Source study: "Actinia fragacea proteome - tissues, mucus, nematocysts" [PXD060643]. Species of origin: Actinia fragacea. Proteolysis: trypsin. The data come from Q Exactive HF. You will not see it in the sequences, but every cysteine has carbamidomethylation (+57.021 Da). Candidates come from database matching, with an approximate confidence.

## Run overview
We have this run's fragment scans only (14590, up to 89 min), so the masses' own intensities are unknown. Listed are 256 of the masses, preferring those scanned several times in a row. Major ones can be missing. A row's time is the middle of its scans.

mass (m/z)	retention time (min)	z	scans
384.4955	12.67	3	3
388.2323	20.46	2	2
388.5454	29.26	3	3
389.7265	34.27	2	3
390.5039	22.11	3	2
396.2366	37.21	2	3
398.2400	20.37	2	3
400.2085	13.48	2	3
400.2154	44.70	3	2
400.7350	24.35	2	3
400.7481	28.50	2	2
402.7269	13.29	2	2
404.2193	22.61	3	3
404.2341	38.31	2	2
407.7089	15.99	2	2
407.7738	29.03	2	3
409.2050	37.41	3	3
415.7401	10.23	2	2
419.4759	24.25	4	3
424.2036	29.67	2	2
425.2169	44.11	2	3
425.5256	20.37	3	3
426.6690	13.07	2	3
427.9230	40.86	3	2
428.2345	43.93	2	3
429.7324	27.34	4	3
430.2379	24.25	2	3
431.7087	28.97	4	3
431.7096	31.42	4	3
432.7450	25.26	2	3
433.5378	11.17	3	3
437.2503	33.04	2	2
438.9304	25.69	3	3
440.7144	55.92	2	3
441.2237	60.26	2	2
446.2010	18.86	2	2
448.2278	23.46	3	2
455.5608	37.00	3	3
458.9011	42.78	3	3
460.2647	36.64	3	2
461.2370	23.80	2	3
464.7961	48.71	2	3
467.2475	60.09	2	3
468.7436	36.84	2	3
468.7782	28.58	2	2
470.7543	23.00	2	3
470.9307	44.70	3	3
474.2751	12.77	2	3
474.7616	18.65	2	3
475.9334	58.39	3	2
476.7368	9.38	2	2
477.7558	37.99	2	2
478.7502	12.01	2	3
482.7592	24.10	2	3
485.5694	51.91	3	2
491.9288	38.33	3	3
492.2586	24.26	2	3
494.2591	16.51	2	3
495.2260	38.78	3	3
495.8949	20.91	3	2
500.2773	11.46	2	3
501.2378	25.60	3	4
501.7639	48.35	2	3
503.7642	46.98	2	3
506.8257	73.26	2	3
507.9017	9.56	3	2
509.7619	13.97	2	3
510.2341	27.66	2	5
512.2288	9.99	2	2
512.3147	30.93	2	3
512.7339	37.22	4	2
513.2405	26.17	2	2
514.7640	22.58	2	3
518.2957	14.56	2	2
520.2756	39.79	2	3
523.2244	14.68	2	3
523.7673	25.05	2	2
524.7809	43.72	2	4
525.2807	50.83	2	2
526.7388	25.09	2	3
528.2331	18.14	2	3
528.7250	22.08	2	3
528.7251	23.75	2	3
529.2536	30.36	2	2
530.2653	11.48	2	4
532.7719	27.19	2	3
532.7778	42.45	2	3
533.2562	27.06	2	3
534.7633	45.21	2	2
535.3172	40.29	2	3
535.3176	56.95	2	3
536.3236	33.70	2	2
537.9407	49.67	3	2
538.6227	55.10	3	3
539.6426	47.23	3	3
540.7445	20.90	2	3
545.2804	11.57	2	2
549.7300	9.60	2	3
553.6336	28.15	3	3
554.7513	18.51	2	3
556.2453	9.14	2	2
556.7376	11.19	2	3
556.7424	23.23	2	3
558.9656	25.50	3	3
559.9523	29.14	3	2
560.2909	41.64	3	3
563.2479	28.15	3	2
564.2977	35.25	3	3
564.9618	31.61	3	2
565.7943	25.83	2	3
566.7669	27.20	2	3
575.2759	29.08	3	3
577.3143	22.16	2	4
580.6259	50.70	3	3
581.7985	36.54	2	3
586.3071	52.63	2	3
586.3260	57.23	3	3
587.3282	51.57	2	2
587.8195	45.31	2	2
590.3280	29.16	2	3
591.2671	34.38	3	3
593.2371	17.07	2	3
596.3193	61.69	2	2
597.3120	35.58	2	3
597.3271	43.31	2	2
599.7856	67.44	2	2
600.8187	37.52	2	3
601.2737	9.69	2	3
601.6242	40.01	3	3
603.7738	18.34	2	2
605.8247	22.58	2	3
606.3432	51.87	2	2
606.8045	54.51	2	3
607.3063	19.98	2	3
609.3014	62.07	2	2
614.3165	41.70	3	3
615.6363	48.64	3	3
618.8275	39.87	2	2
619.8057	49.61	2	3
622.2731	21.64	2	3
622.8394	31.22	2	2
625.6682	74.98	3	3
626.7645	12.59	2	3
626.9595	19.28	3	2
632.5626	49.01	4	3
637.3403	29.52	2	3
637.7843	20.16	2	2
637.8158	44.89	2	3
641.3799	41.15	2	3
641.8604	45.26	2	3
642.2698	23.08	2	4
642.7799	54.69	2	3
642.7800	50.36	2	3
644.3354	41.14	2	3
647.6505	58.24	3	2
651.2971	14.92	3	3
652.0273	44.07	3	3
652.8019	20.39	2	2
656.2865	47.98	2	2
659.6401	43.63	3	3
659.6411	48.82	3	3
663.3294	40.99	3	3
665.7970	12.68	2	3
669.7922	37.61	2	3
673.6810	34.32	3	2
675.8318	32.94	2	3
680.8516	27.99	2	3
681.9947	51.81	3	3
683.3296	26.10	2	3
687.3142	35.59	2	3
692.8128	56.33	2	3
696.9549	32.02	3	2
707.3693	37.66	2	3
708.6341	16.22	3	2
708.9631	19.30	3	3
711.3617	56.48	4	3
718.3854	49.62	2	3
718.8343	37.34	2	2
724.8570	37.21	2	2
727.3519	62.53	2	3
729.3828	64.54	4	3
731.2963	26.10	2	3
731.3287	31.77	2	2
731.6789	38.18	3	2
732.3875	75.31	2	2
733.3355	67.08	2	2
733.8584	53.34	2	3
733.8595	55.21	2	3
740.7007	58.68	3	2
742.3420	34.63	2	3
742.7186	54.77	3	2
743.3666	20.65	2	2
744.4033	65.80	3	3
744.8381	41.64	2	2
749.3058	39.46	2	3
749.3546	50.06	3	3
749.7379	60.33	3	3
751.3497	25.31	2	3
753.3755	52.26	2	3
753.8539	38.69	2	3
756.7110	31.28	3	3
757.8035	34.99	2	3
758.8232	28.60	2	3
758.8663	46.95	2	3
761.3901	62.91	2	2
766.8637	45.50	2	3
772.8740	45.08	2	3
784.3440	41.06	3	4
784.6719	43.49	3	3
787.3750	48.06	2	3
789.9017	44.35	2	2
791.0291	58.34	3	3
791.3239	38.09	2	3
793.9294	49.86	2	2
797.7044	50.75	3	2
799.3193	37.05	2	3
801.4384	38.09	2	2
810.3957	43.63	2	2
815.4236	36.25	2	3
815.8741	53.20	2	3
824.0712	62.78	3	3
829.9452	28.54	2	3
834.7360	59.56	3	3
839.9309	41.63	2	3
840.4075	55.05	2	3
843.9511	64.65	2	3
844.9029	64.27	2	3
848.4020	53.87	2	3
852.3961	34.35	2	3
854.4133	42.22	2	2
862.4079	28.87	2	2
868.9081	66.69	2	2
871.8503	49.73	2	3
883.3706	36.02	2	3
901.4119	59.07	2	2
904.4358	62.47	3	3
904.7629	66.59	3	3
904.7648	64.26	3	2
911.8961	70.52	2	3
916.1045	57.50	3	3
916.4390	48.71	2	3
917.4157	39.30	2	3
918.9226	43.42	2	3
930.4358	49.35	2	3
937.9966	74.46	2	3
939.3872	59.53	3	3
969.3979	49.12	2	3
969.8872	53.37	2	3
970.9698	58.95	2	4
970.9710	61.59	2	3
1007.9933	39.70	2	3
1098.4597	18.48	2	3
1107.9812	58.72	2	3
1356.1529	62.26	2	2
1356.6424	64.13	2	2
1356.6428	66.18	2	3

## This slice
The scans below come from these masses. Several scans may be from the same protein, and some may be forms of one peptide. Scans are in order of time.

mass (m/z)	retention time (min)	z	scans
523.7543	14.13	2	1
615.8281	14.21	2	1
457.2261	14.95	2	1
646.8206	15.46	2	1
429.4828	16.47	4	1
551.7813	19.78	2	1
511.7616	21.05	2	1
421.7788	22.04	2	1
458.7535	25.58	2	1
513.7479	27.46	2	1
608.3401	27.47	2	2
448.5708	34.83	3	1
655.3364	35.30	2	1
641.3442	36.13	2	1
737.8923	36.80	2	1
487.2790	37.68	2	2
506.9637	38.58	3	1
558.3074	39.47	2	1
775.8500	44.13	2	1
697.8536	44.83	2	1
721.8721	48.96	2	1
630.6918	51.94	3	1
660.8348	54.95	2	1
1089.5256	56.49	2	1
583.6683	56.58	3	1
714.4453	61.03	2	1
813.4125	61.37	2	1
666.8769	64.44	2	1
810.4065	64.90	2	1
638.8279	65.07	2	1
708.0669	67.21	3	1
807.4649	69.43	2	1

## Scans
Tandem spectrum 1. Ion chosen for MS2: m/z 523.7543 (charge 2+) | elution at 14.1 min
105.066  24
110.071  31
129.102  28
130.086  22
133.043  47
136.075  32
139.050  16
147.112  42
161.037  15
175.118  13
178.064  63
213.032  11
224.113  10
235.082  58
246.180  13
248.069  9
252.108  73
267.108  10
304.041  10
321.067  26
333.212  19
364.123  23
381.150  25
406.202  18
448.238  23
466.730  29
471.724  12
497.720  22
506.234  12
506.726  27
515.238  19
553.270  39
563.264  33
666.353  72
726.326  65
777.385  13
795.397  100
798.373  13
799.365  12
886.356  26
Explained peaks:
795.397: y7
252.108: b2
666.353: y6
235.082: b2-NH3
553.270: y5
110.071: imm(H)
466.730: y8++
381.150: b3
364.123: b3-NH3
515.238: p-NH3++
406.202: y4
175.118: y1
777.385: y7-H2O
224.113: a2
267.108: internal HE
Peptide call: NHELFSGSR
Assignment confidence: very strong
Source protein: Reticulocalbin-3 (LOC116295890, A0A6P8HTJ0, Actinia tenebrosa)

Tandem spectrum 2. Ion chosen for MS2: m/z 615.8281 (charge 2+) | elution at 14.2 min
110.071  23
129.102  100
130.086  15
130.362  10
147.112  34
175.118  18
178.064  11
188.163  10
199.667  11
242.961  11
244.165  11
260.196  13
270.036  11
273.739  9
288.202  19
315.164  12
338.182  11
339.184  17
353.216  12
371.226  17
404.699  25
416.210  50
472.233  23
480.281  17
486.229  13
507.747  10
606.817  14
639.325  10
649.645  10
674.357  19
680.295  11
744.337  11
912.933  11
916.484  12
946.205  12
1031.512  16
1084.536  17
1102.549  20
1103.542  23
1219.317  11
Explained peaks:
129.102: y1-H2O
147.112: y1
404.699: b8++
110.071: imm(H)
1102.549: y10
674.357: y6
1084.536: b10
480.281: y4
1031.512: y9
130.086: y1-NH3
606.817: p-H2O++
486.229: b9++
260.196: y2
916.484: y8
315.164: b3
507.747: y9-NH3++
Peptide call: KADLEGHGYLK
Assignment confidence: very strong
Source protein: Uncharacterized protein LOC116292849 (LOC116292849, A0A6P8HTP1, Actinia tenebrosa)

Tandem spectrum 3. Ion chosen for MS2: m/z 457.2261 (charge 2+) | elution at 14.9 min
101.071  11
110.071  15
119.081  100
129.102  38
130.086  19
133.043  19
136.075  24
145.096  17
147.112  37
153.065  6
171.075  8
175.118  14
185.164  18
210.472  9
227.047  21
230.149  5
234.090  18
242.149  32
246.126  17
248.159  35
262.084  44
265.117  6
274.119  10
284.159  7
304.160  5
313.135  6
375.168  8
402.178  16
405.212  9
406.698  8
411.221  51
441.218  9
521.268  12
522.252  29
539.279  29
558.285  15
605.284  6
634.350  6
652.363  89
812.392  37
Explained peaks:
652.363: y5
411.221: y3
262.084: b2
129.102: y1-H2O
147.112: y1
812.392: y6
248.159: y2
242.149: internal LQ
539.279: y4
522.252: y4-NH3
136.075: imm(Y)
133.043: imm(C(cam))
130.086: y1-NH3
234.090: a2
246.126: internal CL-CO
402.178: internal CLQ
521.268: y4-H2O
101.071: imm(Q)
274.119: internal CL
405.212: internal LQY
375.168: b3
406.698: y6++
634.350: y5-H2O
265.117: internal YT
230.149: y2-H2O
Peptide call: TCLQYTK
Assignment confidence: very strong
Source protein: Aminopeptidase (LOC116303099, A0A6P8IPN2, Actinia tenebrosa)

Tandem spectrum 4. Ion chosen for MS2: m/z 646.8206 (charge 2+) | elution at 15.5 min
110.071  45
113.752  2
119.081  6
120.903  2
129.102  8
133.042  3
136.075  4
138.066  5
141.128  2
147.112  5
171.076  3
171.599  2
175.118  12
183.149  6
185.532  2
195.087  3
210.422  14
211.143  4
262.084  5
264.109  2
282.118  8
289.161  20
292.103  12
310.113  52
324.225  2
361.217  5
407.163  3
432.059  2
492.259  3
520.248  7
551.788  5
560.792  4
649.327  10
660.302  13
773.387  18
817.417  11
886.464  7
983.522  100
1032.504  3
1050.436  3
Explained peaks:
983.522: y9
310.113: b3
110.071: imm(H)
289.161: y2
773.387: y7
660.302: y6
292.103: b3-H2O
175.118: y1
282.118: a3
520.248: b5
886.464: y8
183.149: internal PI-CO
551.788: y10-H2O++
211.143: internal PI
560.792: y10++
492.259: y9++
407.163: b4
195.087: internal GH
324.225: internal PII
Peptide call: DGHPIIAANDNR
Assignment confidence: very strong
Source protein: receptor protein-tyrosine kinase (LOC116287949, A0A6P8H4Q2, Actinia tenebrosa)

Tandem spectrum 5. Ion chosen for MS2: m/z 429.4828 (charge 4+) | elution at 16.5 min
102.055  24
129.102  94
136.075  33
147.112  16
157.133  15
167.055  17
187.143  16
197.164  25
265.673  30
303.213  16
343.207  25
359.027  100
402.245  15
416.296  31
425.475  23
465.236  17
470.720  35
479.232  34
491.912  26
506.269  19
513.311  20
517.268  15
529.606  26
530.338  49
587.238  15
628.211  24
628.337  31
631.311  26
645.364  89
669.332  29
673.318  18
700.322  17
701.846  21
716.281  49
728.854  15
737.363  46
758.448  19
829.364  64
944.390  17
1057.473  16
Explained peaks:
645.364: y5
530.338: y4
737.363: b7-H2O
628.337: y5-NH3
265.673: y4++
513.311: y4-NH3
758.448: y6
402.245: y3
Peptide call: ANMPLLDAMLDKNIR
Assignment confidence: moderate
Source protein: Alpha-aminoadipic semialdehyde synthase, mitochondrial-like (LOC116286530, A0A6P8GZJ6, Actinia tenebrosa), if the peptide is right

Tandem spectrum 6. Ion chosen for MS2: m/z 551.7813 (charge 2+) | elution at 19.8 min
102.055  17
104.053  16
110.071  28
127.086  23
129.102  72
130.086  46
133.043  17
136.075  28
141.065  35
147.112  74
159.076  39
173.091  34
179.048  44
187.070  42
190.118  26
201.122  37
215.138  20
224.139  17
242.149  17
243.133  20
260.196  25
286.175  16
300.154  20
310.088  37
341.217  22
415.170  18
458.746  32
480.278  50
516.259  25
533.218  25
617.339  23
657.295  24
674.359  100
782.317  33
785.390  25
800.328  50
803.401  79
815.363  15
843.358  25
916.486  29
Compared with scan 2, the neutral mass is about 128.09 Da lighter. Recurring here: scan 2's y1, y2, y4, y6 and y8. Moved by the same mass: scan 2's b3 to 187.070 (b2 here).
Explained peaks:
674.359: y6
803.401: y7
147.112: y1
129.102: y1-H2O
480.278: y4
130.086: y1-NH3
187.070: b2
159.076: a2
458.746: y8++
916.486: y8
110.071: imm(H)
136.075: imm(Y)
785.390: y7-H2O
260.196: y2
516.259: y9++
843.358: b8
617.339: y5
215.138: internal LE-CO
243.133: internal LE
300.154: b3
415.170: internal GHGY
102.055: imm(E)
815.363: a8
Peptide call: ADLEGHGYLK
Assignment confidence: very strong
Source protein: Uncharacterized protein LOC116292849 (LOC116292849, A0A6P8HTP1, Actinia tenebrosa)

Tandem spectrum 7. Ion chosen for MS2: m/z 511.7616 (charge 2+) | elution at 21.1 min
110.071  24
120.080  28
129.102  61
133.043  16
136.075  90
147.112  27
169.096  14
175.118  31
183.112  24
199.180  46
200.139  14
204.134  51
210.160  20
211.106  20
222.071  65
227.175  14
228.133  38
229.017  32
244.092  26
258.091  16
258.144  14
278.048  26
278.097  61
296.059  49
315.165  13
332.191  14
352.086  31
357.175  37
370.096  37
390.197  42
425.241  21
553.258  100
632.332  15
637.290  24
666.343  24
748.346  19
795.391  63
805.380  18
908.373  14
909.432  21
Explained peaks:
553.258: y5
136.075: imm(Y)
795.391: y7
129.102: y1-H2O
204.134: y2
390.197: y4
228.133: b2
357.175: b3
147.112: y1
244.092: internal NE
666.343: y6
909.432: y8
211.106: b2-NH3
200.139: a2
315.165: y3-H2O
Peptide call: LNEIYGEGK
Assignment confidence: very strong
Source protein: Aflatoxin B1 aldehyde reductase member 2-like (LOC116305747, A0A6P8J1B3, Actinia tenebrosa)

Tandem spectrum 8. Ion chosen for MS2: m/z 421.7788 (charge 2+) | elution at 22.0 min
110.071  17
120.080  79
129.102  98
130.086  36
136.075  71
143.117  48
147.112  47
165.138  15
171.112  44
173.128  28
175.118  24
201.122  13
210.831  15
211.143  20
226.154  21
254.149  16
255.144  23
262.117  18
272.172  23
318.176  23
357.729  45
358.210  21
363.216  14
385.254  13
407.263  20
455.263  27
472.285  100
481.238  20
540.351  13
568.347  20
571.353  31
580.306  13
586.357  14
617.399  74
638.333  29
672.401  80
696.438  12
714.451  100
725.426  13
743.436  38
Explained peaks:
714.451: y6
129.102: y1-H2O
120.080: imm(F)
617.399: y5
147.112: y1
357.729: y6++
130.086: y1-NH3
455.263: internal PPIF
358.210: internal PIF
226.154: b2
568.347: internal PPIFL
407.263: y3
696.438: b6
Peptide call: KPPIFLK
Assignment confidence: strong
Source protein: Fumarylacetoacetate hydrolase domain-containing protein 2-like (LOC116302201, A0A6P8IKK9, Actinia tenebrosa)

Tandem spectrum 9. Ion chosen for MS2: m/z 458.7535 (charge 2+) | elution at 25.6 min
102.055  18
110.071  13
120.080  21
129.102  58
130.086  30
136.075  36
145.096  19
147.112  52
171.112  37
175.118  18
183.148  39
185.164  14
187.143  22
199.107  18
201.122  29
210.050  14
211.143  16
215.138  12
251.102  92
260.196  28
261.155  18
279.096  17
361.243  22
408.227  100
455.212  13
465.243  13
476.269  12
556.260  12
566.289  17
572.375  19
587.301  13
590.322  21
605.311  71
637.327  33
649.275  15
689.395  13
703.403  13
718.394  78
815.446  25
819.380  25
Explained peaks:
408.227: y7++
718.394: y6
605.311: y5
129.102: y1-H2O
147.112: y1
183.148: internal PI-CO
171.112: a2
130.086: y1-NH3
260.196: y2
815.446: y7
361.243: y3
187.143: internal TL-CO
199.107: b2
102.055: imm(E)
211.143: internal PI
455.212: internal PIED
587.301: y5-H2O
215.138: internal TL
476.269: y4
556.260: b5
Peptide call: TPIEDTLK
Assignment confidence: very strong
Source protein: Aflatoxin B1 aldehyde reductase member 2-like (LOC116305747, A0A6P8J1B3, Actinia tenebrosa)

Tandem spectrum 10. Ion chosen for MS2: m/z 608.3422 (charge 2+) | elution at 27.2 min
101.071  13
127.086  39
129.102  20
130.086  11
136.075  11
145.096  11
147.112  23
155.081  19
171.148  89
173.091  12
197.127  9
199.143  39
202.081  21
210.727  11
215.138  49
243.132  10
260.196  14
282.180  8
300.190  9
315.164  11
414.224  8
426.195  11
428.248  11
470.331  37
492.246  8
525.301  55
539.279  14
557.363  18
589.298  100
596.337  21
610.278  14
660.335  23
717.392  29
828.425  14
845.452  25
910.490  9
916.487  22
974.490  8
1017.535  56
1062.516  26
Explained peaks:
171.148: a2
1017.535: y9
199.143: b2
470.331: y4
717.392: y6
845.452: y7
147.112: y1
916.487: y8
129.102: y1-H2O
155.081: internal TA-H2O
557.363: y5
260.196: y2
828.425: y7-NH3
101.071: imm(Q)
173.091: internal TA
145.096: internal TA-CO
130.086: y1-NH3
300.190: b3
282.180: b3-H2O
414.224: y7-H2O++
Peptide call: VVTAQCSPIIK
Assignment confidence: very strong
Source protein: LOW QUALITY PROTEIN: transforming growth factor-beta-induced protein ig-h3-like (LOC116308386, A0A6P8JA81, Actinia tenebrosa)

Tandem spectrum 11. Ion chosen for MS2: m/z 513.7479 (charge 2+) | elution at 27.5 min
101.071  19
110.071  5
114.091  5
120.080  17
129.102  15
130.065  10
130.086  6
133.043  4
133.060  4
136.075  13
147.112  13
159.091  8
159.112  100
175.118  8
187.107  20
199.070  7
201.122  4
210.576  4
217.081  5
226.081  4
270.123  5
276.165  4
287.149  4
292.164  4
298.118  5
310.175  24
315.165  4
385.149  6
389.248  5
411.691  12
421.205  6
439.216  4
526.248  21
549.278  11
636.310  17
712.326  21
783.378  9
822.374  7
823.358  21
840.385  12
Explained peaks: none
Peptide call: unidentified

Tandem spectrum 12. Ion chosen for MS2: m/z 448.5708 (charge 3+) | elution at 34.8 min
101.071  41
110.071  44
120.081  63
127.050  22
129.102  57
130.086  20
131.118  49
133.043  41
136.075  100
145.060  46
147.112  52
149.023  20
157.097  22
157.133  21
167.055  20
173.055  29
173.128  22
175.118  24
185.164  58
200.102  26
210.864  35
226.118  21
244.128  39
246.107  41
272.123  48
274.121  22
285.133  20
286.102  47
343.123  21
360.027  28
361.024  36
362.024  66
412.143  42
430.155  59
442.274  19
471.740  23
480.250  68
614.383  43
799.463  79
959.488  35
Explained peaks: none
Peptide call: unassigned

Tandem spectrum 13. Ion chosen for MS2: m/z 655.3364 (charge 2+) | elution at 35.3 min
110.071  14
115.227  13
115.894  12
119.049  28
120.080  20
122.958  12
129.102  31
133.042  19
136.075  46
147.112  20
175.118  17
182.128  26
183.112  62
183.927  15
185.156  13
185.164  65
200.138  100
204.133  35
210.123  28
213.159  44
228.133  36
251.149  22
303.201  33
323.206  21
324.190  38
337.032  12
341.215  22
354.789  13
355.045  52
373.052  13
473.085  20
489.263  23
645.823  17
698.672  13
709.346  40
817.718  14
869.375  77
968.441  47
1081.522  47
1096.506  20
Explained peaks:
200.138: a2
869.375: y8
185.164: internal VL-CO
968.441: y9
1081.522: y10
136.075: imm(Y)
213.159: internal VL
709.346: y7
324.190: b3-NH3
228.133: b2
204.133: y2
303.201: y3
129.102: y1-H2O
210.123: b2-H2O
489.263: y5
341.215: b3
323.206: b3-H2O
147.112: y1
133.042: imm(C(cam))
645.823: p-H2O++
Peptide call: QVLVCGYGEVGK selected as M+1
Assignment confidence: very strong
Source protein: Adenosylhomocysteinase (LOC116289498, A0A6P8H9S9, Actinia tenebrosa)

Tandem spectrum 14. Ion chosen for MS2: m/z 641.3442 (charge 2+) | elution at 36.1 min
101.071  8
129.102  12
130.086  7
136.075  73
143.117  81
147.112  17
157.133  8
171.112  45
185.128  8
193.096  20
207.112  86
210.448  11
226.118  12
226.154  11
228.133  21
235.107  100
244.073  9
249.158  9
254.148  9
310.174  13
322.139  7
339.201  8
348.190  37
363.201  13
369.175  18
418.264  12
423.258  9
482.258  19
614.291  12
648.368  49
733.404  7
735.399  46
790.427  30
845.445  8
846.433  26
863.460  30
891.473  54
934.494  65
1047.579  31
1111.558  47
Explained peaks:
235.107: b2
207.112: a2
136.075: imm(Y)
934.494: y8
648.368: y5
735.399: y6
348.190: b3
1047.579: y9
863.460: y7
846.433: y7-NH3
147.112: y1
310.174: y2
129.102: y1-H2O
226.118: internal PQ
423.258: y3
339.201: internal PQL
157.133: internal LA-CO
185.128: internal LA
101.071: imm(Q)
845.445: y7-H2O
130.086: y1-NH3
Peptide call: AYLAQSPQLYK
Assignment confidence: very strong
Source protein: Aspartate--tRNA ligase, cytoplasmic (LOC116299569, A0A6P8IAA1, Actinia tenebrosa)

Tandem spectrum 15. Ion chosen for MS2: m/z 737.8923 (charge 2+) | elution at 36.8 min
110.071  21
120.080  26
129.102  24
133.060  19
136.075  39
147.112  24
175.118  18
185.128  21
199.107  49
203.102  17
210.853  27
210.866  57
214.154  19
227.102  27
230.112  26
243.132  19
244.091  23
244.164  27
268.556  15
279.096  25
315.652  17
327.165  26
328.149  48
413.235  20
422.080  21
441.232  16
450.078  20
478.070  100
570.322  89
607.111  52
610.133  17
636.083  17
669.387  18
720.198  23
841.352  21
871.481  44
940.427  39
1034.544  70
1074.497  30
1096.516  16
Explained peaks:
570.322: y5
1034.544: y9
199.107: b2
328.149: b3
871.481: y8
136.075: imm(Y)
244.164: y2
327.165: internal PTQ
129.102: y1-H2O
147.112: y1
413.235: a4
669.387: y6
441.232: b4
Peptide call: TPEIYTTVPTQPK
Assignment confidence: very strong
Source protein: Uncharacterized protein LOC116308732 (LOC116308732, A0A6P8J5S4, Actinia tenebrosa)

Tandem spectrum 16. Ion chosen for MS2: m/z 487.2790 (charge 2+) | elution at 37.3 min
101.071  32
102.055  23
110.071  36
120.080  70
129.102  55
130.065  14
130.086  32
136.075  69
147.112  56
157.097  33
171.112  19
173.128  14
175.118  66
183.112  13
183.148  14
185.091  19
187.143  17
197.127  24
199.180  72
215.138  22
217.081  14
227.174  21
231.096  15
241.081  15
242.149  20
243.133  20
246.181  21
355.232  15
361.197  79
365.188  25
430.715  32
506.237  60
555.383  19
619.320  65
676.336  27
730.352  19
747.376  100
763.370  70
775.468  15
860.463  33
Explained peaks:
747.376: y6
199.180: a2
175.118: y1
619.320: y5
506.237: y4
860.463: y7
101.071: imm(Q)
365.188: y6-H2O++
102.055: imm(E)
227.174: b2
730.352: y6-NH3
355.232: b3
Peptide call: ILQIAMER
Assignment confidence: very strong
Source protein: Probable inactive 1-aminocyclopropane-1-carboxylate synthase-like protein 2 (LOC116308956, A0A6P8JCK1, Actinia tenebrosa)

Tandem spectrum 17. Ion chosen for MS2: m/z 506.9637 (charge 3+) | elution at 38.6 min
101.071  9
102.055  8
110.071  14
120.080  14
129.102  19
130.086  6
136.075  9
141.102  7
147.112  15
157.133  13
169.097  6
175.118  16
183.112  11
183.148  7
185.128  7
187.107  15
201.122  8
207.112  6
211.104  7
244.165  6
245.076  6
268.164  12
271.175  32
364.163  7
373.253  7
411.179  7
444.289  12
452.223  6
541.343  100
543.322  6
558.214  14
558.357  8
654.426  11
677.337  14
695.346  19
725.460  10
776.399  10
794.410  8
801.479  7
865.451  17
Explained peaks:
541.343: y5
271.175: y5++
695.346: b8
129.102: a2
865.451: b10
175.118: y1
187.107: internal SV
110.071: imm(H)
677.337: b8-H2O
157.133: internal AL-CO
268.164: internal PAV
444.289: y4
654.426: y6
776.399: b9-H2O
725.460: y7
794.410: b9
141.102: internal PA-CO
185.128: internal AL
373.253: y3
169.097: internal PA
452.223: b5
Peptide call: VGHASVGSVALPAVVR
Assignment confidence: very strong
Source protein: Talin-2-like (LOC116304195, A0A6P8IU60, Actinia tenebrosa)

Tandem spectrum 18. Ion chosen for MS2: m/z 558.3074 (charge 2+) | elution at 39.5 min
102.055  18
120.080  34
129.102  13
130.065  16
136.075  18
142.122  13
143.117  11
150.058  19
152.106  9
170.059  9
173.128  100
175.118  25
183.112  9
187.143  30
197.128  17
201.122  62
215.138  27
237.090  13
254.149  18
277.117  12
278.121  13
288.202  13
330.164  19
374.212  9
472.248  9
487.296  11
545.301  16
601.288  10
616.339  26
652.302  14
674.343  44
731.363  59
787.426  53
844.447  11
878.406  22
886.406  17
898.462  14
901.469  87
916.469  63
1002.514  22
Explained peaks:
901.469: y8
731.363: y6
187.143: a2
215.138: b2
616.339: y5
175.118: y1
1002.514: y9
102.055: imm(E)
254.149: b3-H2O
197.128: b2-H2O
487.296: y4
844.447: y7
374.212: y3
Peptide call: LTGLDELQAR
Assignment confidence: very strong
Source protein: Talin-2-like (LOC116304195, A0A6P8IU60, Actinia tenebrosa)

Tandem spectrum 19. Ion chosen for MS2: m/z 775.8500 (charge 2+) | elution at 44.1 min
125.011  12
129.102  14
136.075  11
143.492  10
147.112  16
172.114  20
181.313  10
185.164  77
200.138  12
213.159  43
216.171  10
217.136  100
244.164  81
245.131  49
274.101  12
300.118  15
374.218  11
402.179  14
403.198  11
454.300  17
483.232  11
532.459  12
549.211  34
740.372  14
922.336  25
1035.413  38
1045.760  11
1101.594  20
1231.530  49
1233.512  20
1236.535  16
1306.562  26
Explained peaks:
217.136: a2
245.131: b2
1035.413: y9
1306.562: y12
922.336: y8
147.112: y1
129.102: y1-H2O
403.198: b4
Peptide call: MIASLLDDNDDSNK
Assignment confidence: strong
Source protein: Talin-2-like (LOC116304195, A0A6P8IU60, Actinia tenebrosa)

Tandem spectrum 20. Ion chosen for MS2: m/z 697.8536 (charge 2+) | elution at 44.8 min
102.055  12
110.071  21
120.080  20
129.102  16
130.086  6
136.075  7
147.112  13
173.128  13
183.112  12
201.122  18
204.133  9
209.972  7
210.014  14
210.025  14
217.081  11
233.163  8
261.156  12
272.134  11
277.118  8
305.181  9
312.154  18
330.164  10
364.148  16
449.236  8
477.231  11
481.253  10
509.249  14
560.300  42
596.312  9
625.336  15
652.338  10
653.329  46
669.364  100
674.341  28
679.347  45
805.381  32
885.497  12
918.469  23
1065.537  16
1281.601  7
Explained peaks:
560.300: y5
805.381: y7
674.341: y6
918.469: y8
120.080: imm(F)
201.122: b2
312.154: b3-H2O
364.148: internal SEF
1065.537: y9
129.102: y1-H2O
147.112: y1
173.128: a2
183.112: b2-H2O
102.055: imm(E)
261.156: y2
477.231: b4
330.164: b3
449.236: a4
1281.601: y11
130.086: y1-NH3
Peptide call: LSEFLMNPTTNK
Assignment confidence: very strong
Source protein: Oligomycin sensitivity conferral protein (LOC116305289, A0A6P8IVB4, Actinia tenebrosa)

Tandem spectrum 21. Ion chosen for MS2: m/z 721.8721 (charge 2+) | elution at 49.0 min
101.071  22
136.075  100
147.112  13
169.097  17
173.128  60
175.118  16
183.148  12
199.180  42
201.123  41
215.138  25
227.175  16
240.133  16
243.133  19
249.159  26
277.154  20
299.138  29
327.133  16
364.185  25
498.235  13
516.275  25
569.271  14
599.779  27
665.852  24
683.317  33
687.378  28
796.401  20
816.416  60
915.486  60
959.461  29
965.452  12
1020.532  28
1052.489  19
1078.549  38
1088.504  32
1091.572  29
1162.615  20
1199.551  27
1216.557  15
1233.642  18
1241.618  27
Explained peaks:
136.075: imm(Y)
199.180: a2
683.317: y6
1088.504: y9
959.461: y8
599.779: y10-H2O++
101.071: imm(Q)
796.401: y7
227.175: b2
1216.557: y10
569.271: y5
498.235: y4
147.112: y1
Peptide call: ILQEYINAGYMK
Assignment confidence: very strong
Source protein: Uncharacterized protein LOC116294664 isoform X1 (LOC116294664, A0A6P8HZX9, Actinia tenebrosa)
Probable second peptide in the scan: LPAAASGDMVLATVK (2+), giving y10 1020.532, y11 1091.572, y12 1162.615, y13 1233.642

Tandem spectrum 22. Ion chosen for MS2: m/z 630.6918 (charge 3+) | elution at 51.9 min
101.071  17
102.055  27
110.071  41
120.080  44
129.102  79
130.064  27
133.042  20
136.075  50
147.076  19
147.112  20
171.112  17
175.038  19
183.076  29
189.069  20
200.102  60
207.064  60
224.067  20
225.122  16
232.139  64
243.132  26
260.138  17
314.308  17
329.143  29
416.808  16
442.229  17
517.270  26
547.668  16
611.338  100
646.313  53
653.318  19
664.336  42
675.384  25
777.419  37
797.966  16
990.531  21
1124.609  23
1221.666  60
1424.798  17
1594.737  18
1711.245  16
Explained peaks:
611.338: y11++
232.139: y2
1221.666: y11
200.102: b2
120.080: imm(F)
664.336: y6
110.071: imm(H)
777.419: y7
329.143: b3
183.076: b2-NH3
102.055: imm(E)
243.132: internal EL
517.270: y5
675.384: y12++
1124.609: y10
171.112: internal GI
442.229: b4
101.071: imm(Q)
225.122: internal EL-H2O
Peptide call: AQELVKPPIHLFGIDGR
Assignment confidence: very strong
Source protein: Oligomycin sensitivity conferral protein (LOC116305289, A0A6P8IVB4, Actinia tenebrosa)

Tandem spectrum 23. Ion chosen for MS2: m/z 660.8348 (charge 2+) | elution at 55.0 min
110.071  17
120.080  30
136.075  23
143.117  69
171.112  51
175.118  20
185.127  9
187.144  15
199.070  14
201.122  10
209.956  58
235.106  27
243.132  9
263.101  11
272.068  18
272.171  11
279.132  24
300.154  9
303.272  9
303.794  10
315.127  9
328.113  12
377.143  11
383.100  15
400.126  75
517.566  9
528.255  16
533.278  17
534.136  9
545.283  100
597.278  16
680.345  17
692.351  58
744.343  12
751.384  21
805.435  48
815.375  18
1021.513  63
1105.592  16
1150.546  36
Explained peaks:
545.283: y4
143.117: a2
1021.513: y8
692.351: y5
171.112: b2
805.435: y6
1150.546: y9
120.080: imm(F)
175.118: y1
528.255: y4-NH3
243.132: internal EL
300.154: b3
Peptide call: AVESELFPCLR
Assignment confidence: very strong
Source protein: Aflatoxin B1 aldehyde reductase member 2-like (LOC116305747, A0A6P8J1B3, Actinia tenebrosa)

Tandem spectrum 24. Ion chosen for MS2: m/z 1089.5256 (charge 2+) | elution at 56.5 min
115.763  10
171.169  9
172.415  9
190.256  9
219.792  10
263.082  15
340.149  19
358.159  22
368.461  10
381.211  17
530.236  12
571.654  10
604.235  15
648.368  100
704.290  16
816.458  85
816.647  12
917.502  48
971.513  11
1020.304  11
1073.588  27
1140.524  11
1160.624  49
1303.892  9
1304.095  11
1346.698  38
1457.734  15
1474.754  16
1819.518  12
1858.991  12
Explained peaks:
648.368: y6
816.458: y8
1160.624: y12
917.502: y9
1346.698: y13
1073.588: y11
358.159: b3
340.149: b3-H2O
381.211: y3
704.290: b7
1474.754: y14
1457.734: y14-NH3
Peptide call: EVEMSGAQWSGVTPAPGIAYK
Assignment confidence: strong
Source protein: Uncharacterized protein LOC116288165 isoform X1 (LOC116288165, A0A6P8HDY0, Actinia tenebrosa)

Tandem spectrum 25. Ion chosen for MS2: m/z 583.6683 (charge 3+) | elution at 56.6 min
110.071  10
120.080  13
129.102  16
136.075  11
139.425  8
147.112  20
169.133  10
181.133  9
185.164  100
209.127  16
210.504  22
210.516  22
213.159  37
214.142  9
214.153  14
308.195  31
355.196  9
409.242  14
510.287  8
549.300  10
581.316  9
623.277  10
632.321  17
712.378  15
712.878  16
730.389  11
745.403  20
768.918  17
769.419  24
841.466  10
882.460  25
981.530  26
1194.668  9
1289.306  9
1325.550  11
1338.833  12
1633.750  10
Explained peaks:
185.164: a2
213.159: b2
981.530: y8
882.460: y7
769.419: y14++ iso1
147.112: y1
745.403: y6
632.321: y5
768.918: y14++
129.102: y1-H2O
712.878: y13++ iso1
712.378: y13++
110.071: imm(H)
Peptide call: VILGASNLVHLEENLK
Assignment confidence: strong
Source protein: Aflatoxin B1 aldehyde reductase member 2-like (LOC116305747, A0A6P8J1B3, Actinia tenebrosa)

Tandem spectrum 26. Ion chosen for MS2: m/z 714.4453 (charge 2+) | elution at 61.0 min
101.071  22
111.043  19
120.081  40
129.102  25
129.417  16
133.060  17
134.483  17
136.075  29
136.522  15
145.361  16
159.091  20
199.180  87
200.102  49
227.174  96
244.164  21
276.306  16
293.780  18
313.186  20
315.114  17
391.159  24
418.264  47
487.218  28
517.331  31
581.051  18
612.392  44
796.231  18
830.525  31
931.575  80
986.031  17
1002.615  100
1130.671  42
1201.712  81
Explained peaks:
1002.615: y10
227.174: b2
199.180: a2
1201.712: y12
931.575: y9
200.102: internal AQ
418.264: y4
1130.671: y11
830.525: y8
517.331: y5
129.102: y1-H2O
101.071: imm(Q)
313.186: internal LAQ
Peptide call: ILAQATSLLVTGIK
Assignment confidence: very strong
Source protein: Talin-2-like (LOC116304195, A0A6P8IU60, Actinia tenebrosa)

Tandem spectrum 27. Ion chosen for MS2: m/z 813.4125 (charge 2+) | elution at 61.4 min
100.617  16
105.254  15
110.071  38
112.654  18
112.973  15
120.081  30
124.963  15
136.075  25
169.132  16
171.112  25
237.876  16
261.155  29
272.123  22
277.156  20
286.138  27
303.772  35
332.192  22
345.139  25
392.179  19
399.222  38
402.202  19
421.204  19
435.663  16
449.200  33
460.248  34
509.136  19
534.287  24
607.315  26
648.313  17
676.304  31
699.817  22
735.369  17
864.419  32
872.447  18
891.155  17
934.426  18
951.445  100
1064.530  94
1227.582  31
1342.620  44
Explained peaks:
951.445: y8
1064.530: y9
1342.620: y11
399.222: b4
460.248: y4
449.200: internal GLDY
864.419: y7
1227.582: y10
120.081: imm(F)
261.155: y2
286.138: internal GLD
607.315: y5
171.112: b2
136.075: imm(Y)
345.139: internal SEQ
332.192: y3
392.179: internal LDY
934.426: y8-NH3
735.369: y6
Peptide call: IGLDYLSEQFQANK
Assignment confidence: very strong
Source protein: Uncharacterized protein LOC116288165 isoform X1 (LOC116288165, A0A6P8HDY0, Actinia tenebrosa)

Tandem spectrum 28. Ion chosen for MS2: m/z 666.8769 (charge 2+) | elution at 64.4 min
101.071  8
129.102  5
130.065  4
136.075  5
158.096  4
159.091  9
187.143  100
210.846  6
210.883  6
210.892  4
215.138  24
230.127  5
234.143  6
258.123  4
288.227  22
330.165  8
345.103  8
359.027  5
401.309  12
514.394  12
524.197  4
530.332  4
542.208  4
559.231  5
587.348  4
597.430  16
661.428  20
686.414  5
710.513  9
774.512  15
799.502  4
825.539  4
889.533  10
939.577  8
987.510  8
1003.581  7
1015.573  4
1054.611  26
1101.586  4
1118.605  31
Explained peaks: none
Peptide call: no confident match

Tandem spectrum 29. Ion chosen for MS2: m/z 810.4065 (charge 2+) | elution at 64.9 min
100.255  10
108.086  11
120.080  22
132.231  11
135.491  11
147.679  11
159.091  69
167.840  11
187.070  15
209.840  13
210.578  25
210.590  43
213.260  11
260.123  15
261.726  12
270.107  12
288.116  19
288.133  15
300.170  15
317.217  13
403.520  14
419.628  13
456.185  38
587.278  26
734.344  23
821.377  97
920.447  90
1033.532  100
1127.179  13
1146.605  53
Explained peaks:
1033.532: y9
821.377: y7
920.447: y8
159.091: imm(W)
1146.605: y10
456.185: b4-H2O
587.278: b5
734.344: y6
288.116: b3
300.170: internal WL
288.133: internal TW
260.123: a3
187.070: b2
317.217: y3
270.107: b3-H2O
Peptide call: DATWLLVSCQEGLK
Assignment confidence: very strong
Source protein: Uncharacterized protein LOC116294664 isoform X1 (LOC116294664, A0A6P8HZX9, Actinia tenebrosa)

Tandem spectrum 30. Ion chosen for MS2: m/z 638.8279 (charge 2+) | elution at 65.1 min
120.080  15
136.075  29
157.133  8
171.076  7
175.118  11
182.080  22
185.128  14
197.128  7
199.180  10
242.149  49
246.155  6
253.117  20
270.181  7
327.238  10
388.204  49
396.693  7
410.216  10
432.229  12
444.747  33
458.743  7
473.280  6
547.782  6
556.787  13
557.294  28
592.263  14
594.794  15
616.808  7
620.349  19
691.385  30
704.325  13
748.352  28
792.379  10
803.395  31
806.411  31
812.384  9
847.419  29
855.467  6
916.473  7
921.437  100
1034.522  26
Explained peaks: none
Peptide call: unknown
Part of the spectrum fits: AGLIDDAFNLAR (2+), giving y1 175.118, b3 242.149, y2 246.155, y4 473.280, y5 620.349, y6 691.385, b8 803.395, y7 806.411, y8 921.437, y9 1034.522

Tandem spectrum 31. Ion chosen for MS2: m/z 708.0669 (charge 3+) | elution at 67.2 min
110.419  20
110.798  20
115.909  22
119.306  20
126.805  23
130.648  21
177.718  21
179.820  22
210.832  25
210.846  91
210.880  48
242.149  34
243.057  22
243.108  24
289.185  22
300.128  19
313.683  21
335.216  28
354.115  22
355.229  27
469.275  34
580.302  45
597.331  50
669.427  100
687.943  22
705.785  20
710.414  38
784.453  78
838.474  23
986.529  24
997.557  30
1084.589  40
Explained peaks:
669.427: y7
784.453: y8
597.331: b5
580.302: b5-NH3
1084.589: y11
710.414: b6
242.149: b2
469.275: internal QNLI
997.557: y10
335.216: y7++
355.229: internal LIQ
243.108: internal QN
838.474: b7
289.185: y3
Peptide call: LQQNLIQISSNVDPLAVAAK
Assignment confidence: strong
Source protein: Talin-2-like (LOC116304195, A0A6P8IU60, Actinia tenebrosa)

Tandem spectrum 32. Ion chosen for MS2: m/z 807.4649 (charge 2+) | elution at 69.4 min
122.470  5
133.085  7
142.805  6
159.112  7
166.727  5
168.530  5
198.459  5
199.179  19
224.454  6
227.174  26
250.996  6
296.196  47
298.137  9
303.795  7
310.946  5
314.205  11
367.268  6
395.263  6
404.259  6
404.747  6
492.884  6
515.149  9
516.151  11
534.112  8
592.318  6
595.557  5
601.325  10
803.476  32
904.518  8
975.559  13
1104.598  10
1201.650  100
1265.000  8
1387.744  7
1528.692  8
Explained peaks:
1201.650: y11
296.196: b3-H2O
803.476: y7
227.174: b2
199.179: a2
975.559: y9
314.205: b3
601.325: y11++
1104.598: y10
298.137: internal PEA
904.518: y8
1387.744: y13
395.263: b4-H2O
592.318: y11-H2O++
Peptide call: ILSVPEATPFTAVLR
Assignment confidence: very strong
Source protein: Ubiquitin-fold modifier 1 (LOC116296075, A0A6P8HU23, Actinia tenebrosa)

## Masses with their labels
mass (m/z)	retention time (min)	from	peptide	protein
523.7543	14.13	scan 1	NHELFSGSR	Reticulocalbin-3 (A0A6P8HTJ0)
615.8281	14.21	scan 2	KADLEGHGYLK	Uncharacterized protein LOC116292849 (A0A6P8HTP1)
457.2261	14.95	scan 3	TCLQYTK	Aminopeptidase (A0A6P8IPN2)
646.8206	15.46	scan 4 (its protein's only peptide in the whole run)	DGHPIIAANDNR	receptor protein-tyrosine kinase (A0A6P8H4Q2) (rests on one peptide)
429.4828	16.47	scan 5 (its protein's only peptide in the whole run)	ANMPLLDAMLDKNIR (uncertain)	Alpha-aminoadipic semialdehyde synthase, mitochondrial-like (A0A6P8GZJ6), if the peptide is right (rests on one peptide)
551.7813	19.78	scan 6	ADLEGHGYLK	Uncharacterized protein LOC116292849 (A0A6P8HTP1)
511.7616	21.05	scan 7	LNEIYGEGK	Aflatoxin B1 aldehyde reductase member 2-like (A0A6P8J1B3)
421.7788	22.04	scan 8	KPPIFLK	Fumarylacetoacetate hydrolase domain-containing protein 2-like (A0A6P8IKK9)
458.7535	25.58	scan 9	TPIEDTLK	Aflatoxin B1 aldehyde reductase member 2-like (A0A6P8J1B3)
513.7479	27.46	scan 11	unknown	-
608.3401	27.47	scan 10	VVTAQCSPIIK	LOW QUALITY PROTEIN: transforming growth factor-beta-induced protein ig-h3-like (A0A6P8JA81)
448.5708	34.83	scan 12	unknown	-
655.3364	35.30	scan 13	QVLVCGYGEVGK selected as M+1	Adenosylhomocysteinase (A0A6P8H9S9)
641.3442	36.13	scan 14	AYLAQSPQLYK	Aspartate--tRNA ligase, cytoplasmic (A0A6P8IAA1)
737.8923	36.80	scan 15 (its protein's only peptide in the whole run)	TPEIYTTVPTQPK	Uncharacterized protein LOC116308732 (A0A6P8J5S4) (rests on one peptide)
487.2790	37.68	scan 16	ILQIAMER	Probable inactive 1-aminocyclopropane-1-carboxylate synthase-like protein 2 (A0A6P8JCK1)
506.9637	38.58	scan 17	VGHASVGSVALPAVVR	Talin-2-like (A0A6P8IU60)
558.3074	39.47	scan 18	LTGLDELQAR	Talin-2-like (A0A6P8IU60)
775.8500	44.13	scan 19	MIASLLDDNDDSNK	Talin-2-like (A0A6P8IU60)
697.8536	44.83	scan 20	LSEFLMNPTTNK	Oligomycin sensitivity conferral protein (A0A6P8IVB4)
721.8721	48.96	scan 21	ILQEYINAGYMK	Uncharacterized protein LOC116294664 isoform X1 (A0A6P8HZX9)
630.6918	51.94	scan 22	AQELVKPPIHLFGIDGR	Oligomycin sensitivity conferral protein (A0A6P8IVB4)
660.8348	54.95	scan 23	AVESELFPCLR	Aflatoxin B1 aldehyde reductase member 2-like (A0A6P8J1B3)
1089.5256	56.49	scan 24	EVEMSGAQWSGVTPAPGIAYK	Uncharacterized protein LOC116288165 isoform X1 (A0A6P8HDY0)
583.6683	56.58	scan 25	VILGASNLVHLEENLK	Aflatoxin B1 aldehyde reductase member 2-like (A0A6P8J1B3)
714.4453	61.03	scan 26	ILAQATSLLVTGIK	Talin-2-like (A0A6P8IU60)
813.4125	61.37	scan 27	IGLDYLSEQFQANK	Uncharacterized protein LOC116288165 isoform X1 (A0A6P8HDY0)
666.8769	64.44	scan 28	unknown	-
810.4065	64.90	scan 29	DATWLLVSCQEGLK	Uncharacterized protein LOC116294664 isoform X1 (A0A6P8HZX9)
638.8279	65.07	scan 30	unknown	-
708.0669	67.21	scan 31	LQQNLIQISSNVDPLAVAAK	Talin-2-like (A0A6P8IU60)
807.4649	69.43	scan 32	ILSVPEATPFTAVLR	Ubiquitin-fold modifier 1 (A0A6P8HU23)

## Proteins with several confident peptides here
- Scans 2 and 6: 2 peptides of Uncharacterized protein LOC116292849 (LOC116292849, A0A6P8HTP1, Actinia tenebrosa). These scans cover residues 48-58 of its 174 residues.
- Scans 7, 9, 23 and 25: 4 peptides of Aflatoxin B1 aldehyde reductase member 2-like (LOC116305747, A0A6P8J1B3, Actinia tenebrosa). These scans cover residues 107-114, 166-176, 241-249 and 274-289 of its 320 residues.
- Scans 17, 18, 19, 26 and 31: 5 peptides of Talin-2-like (LOC116304195, A0A6P8IU60, Actinia tenebrosa). These scans cover residues 297-306, 450-465, 613-626, 850-863 and 1723-1742 of its 2562 residues.
- Scans 20 and 22: 2 peptides of Oligomycin sensitivity conferral protein (LOC116305289, A0A6P8IVB4, Actinia tenebrosa). These scans cover residues 30-46 and 81-92 of its 220 residues.
- Scans 21 and 29: 2 peptides of Uncharacterized protein LOC116294664 isoform X1 (LOC116294664, A0A6P8HZX9, Actinia tenebrosa). These scans cover residues 111-124 and 391-402 of its 626 residues.
- Scans 24 and 27: 2 peptides of Uncharacterized protein LOC116288165 isoform X1 (LOC116288165, A0A6P8HDY0, Actinia tenebrosa). These scans cover residues 66-79 and 120-140 of its 266 residues.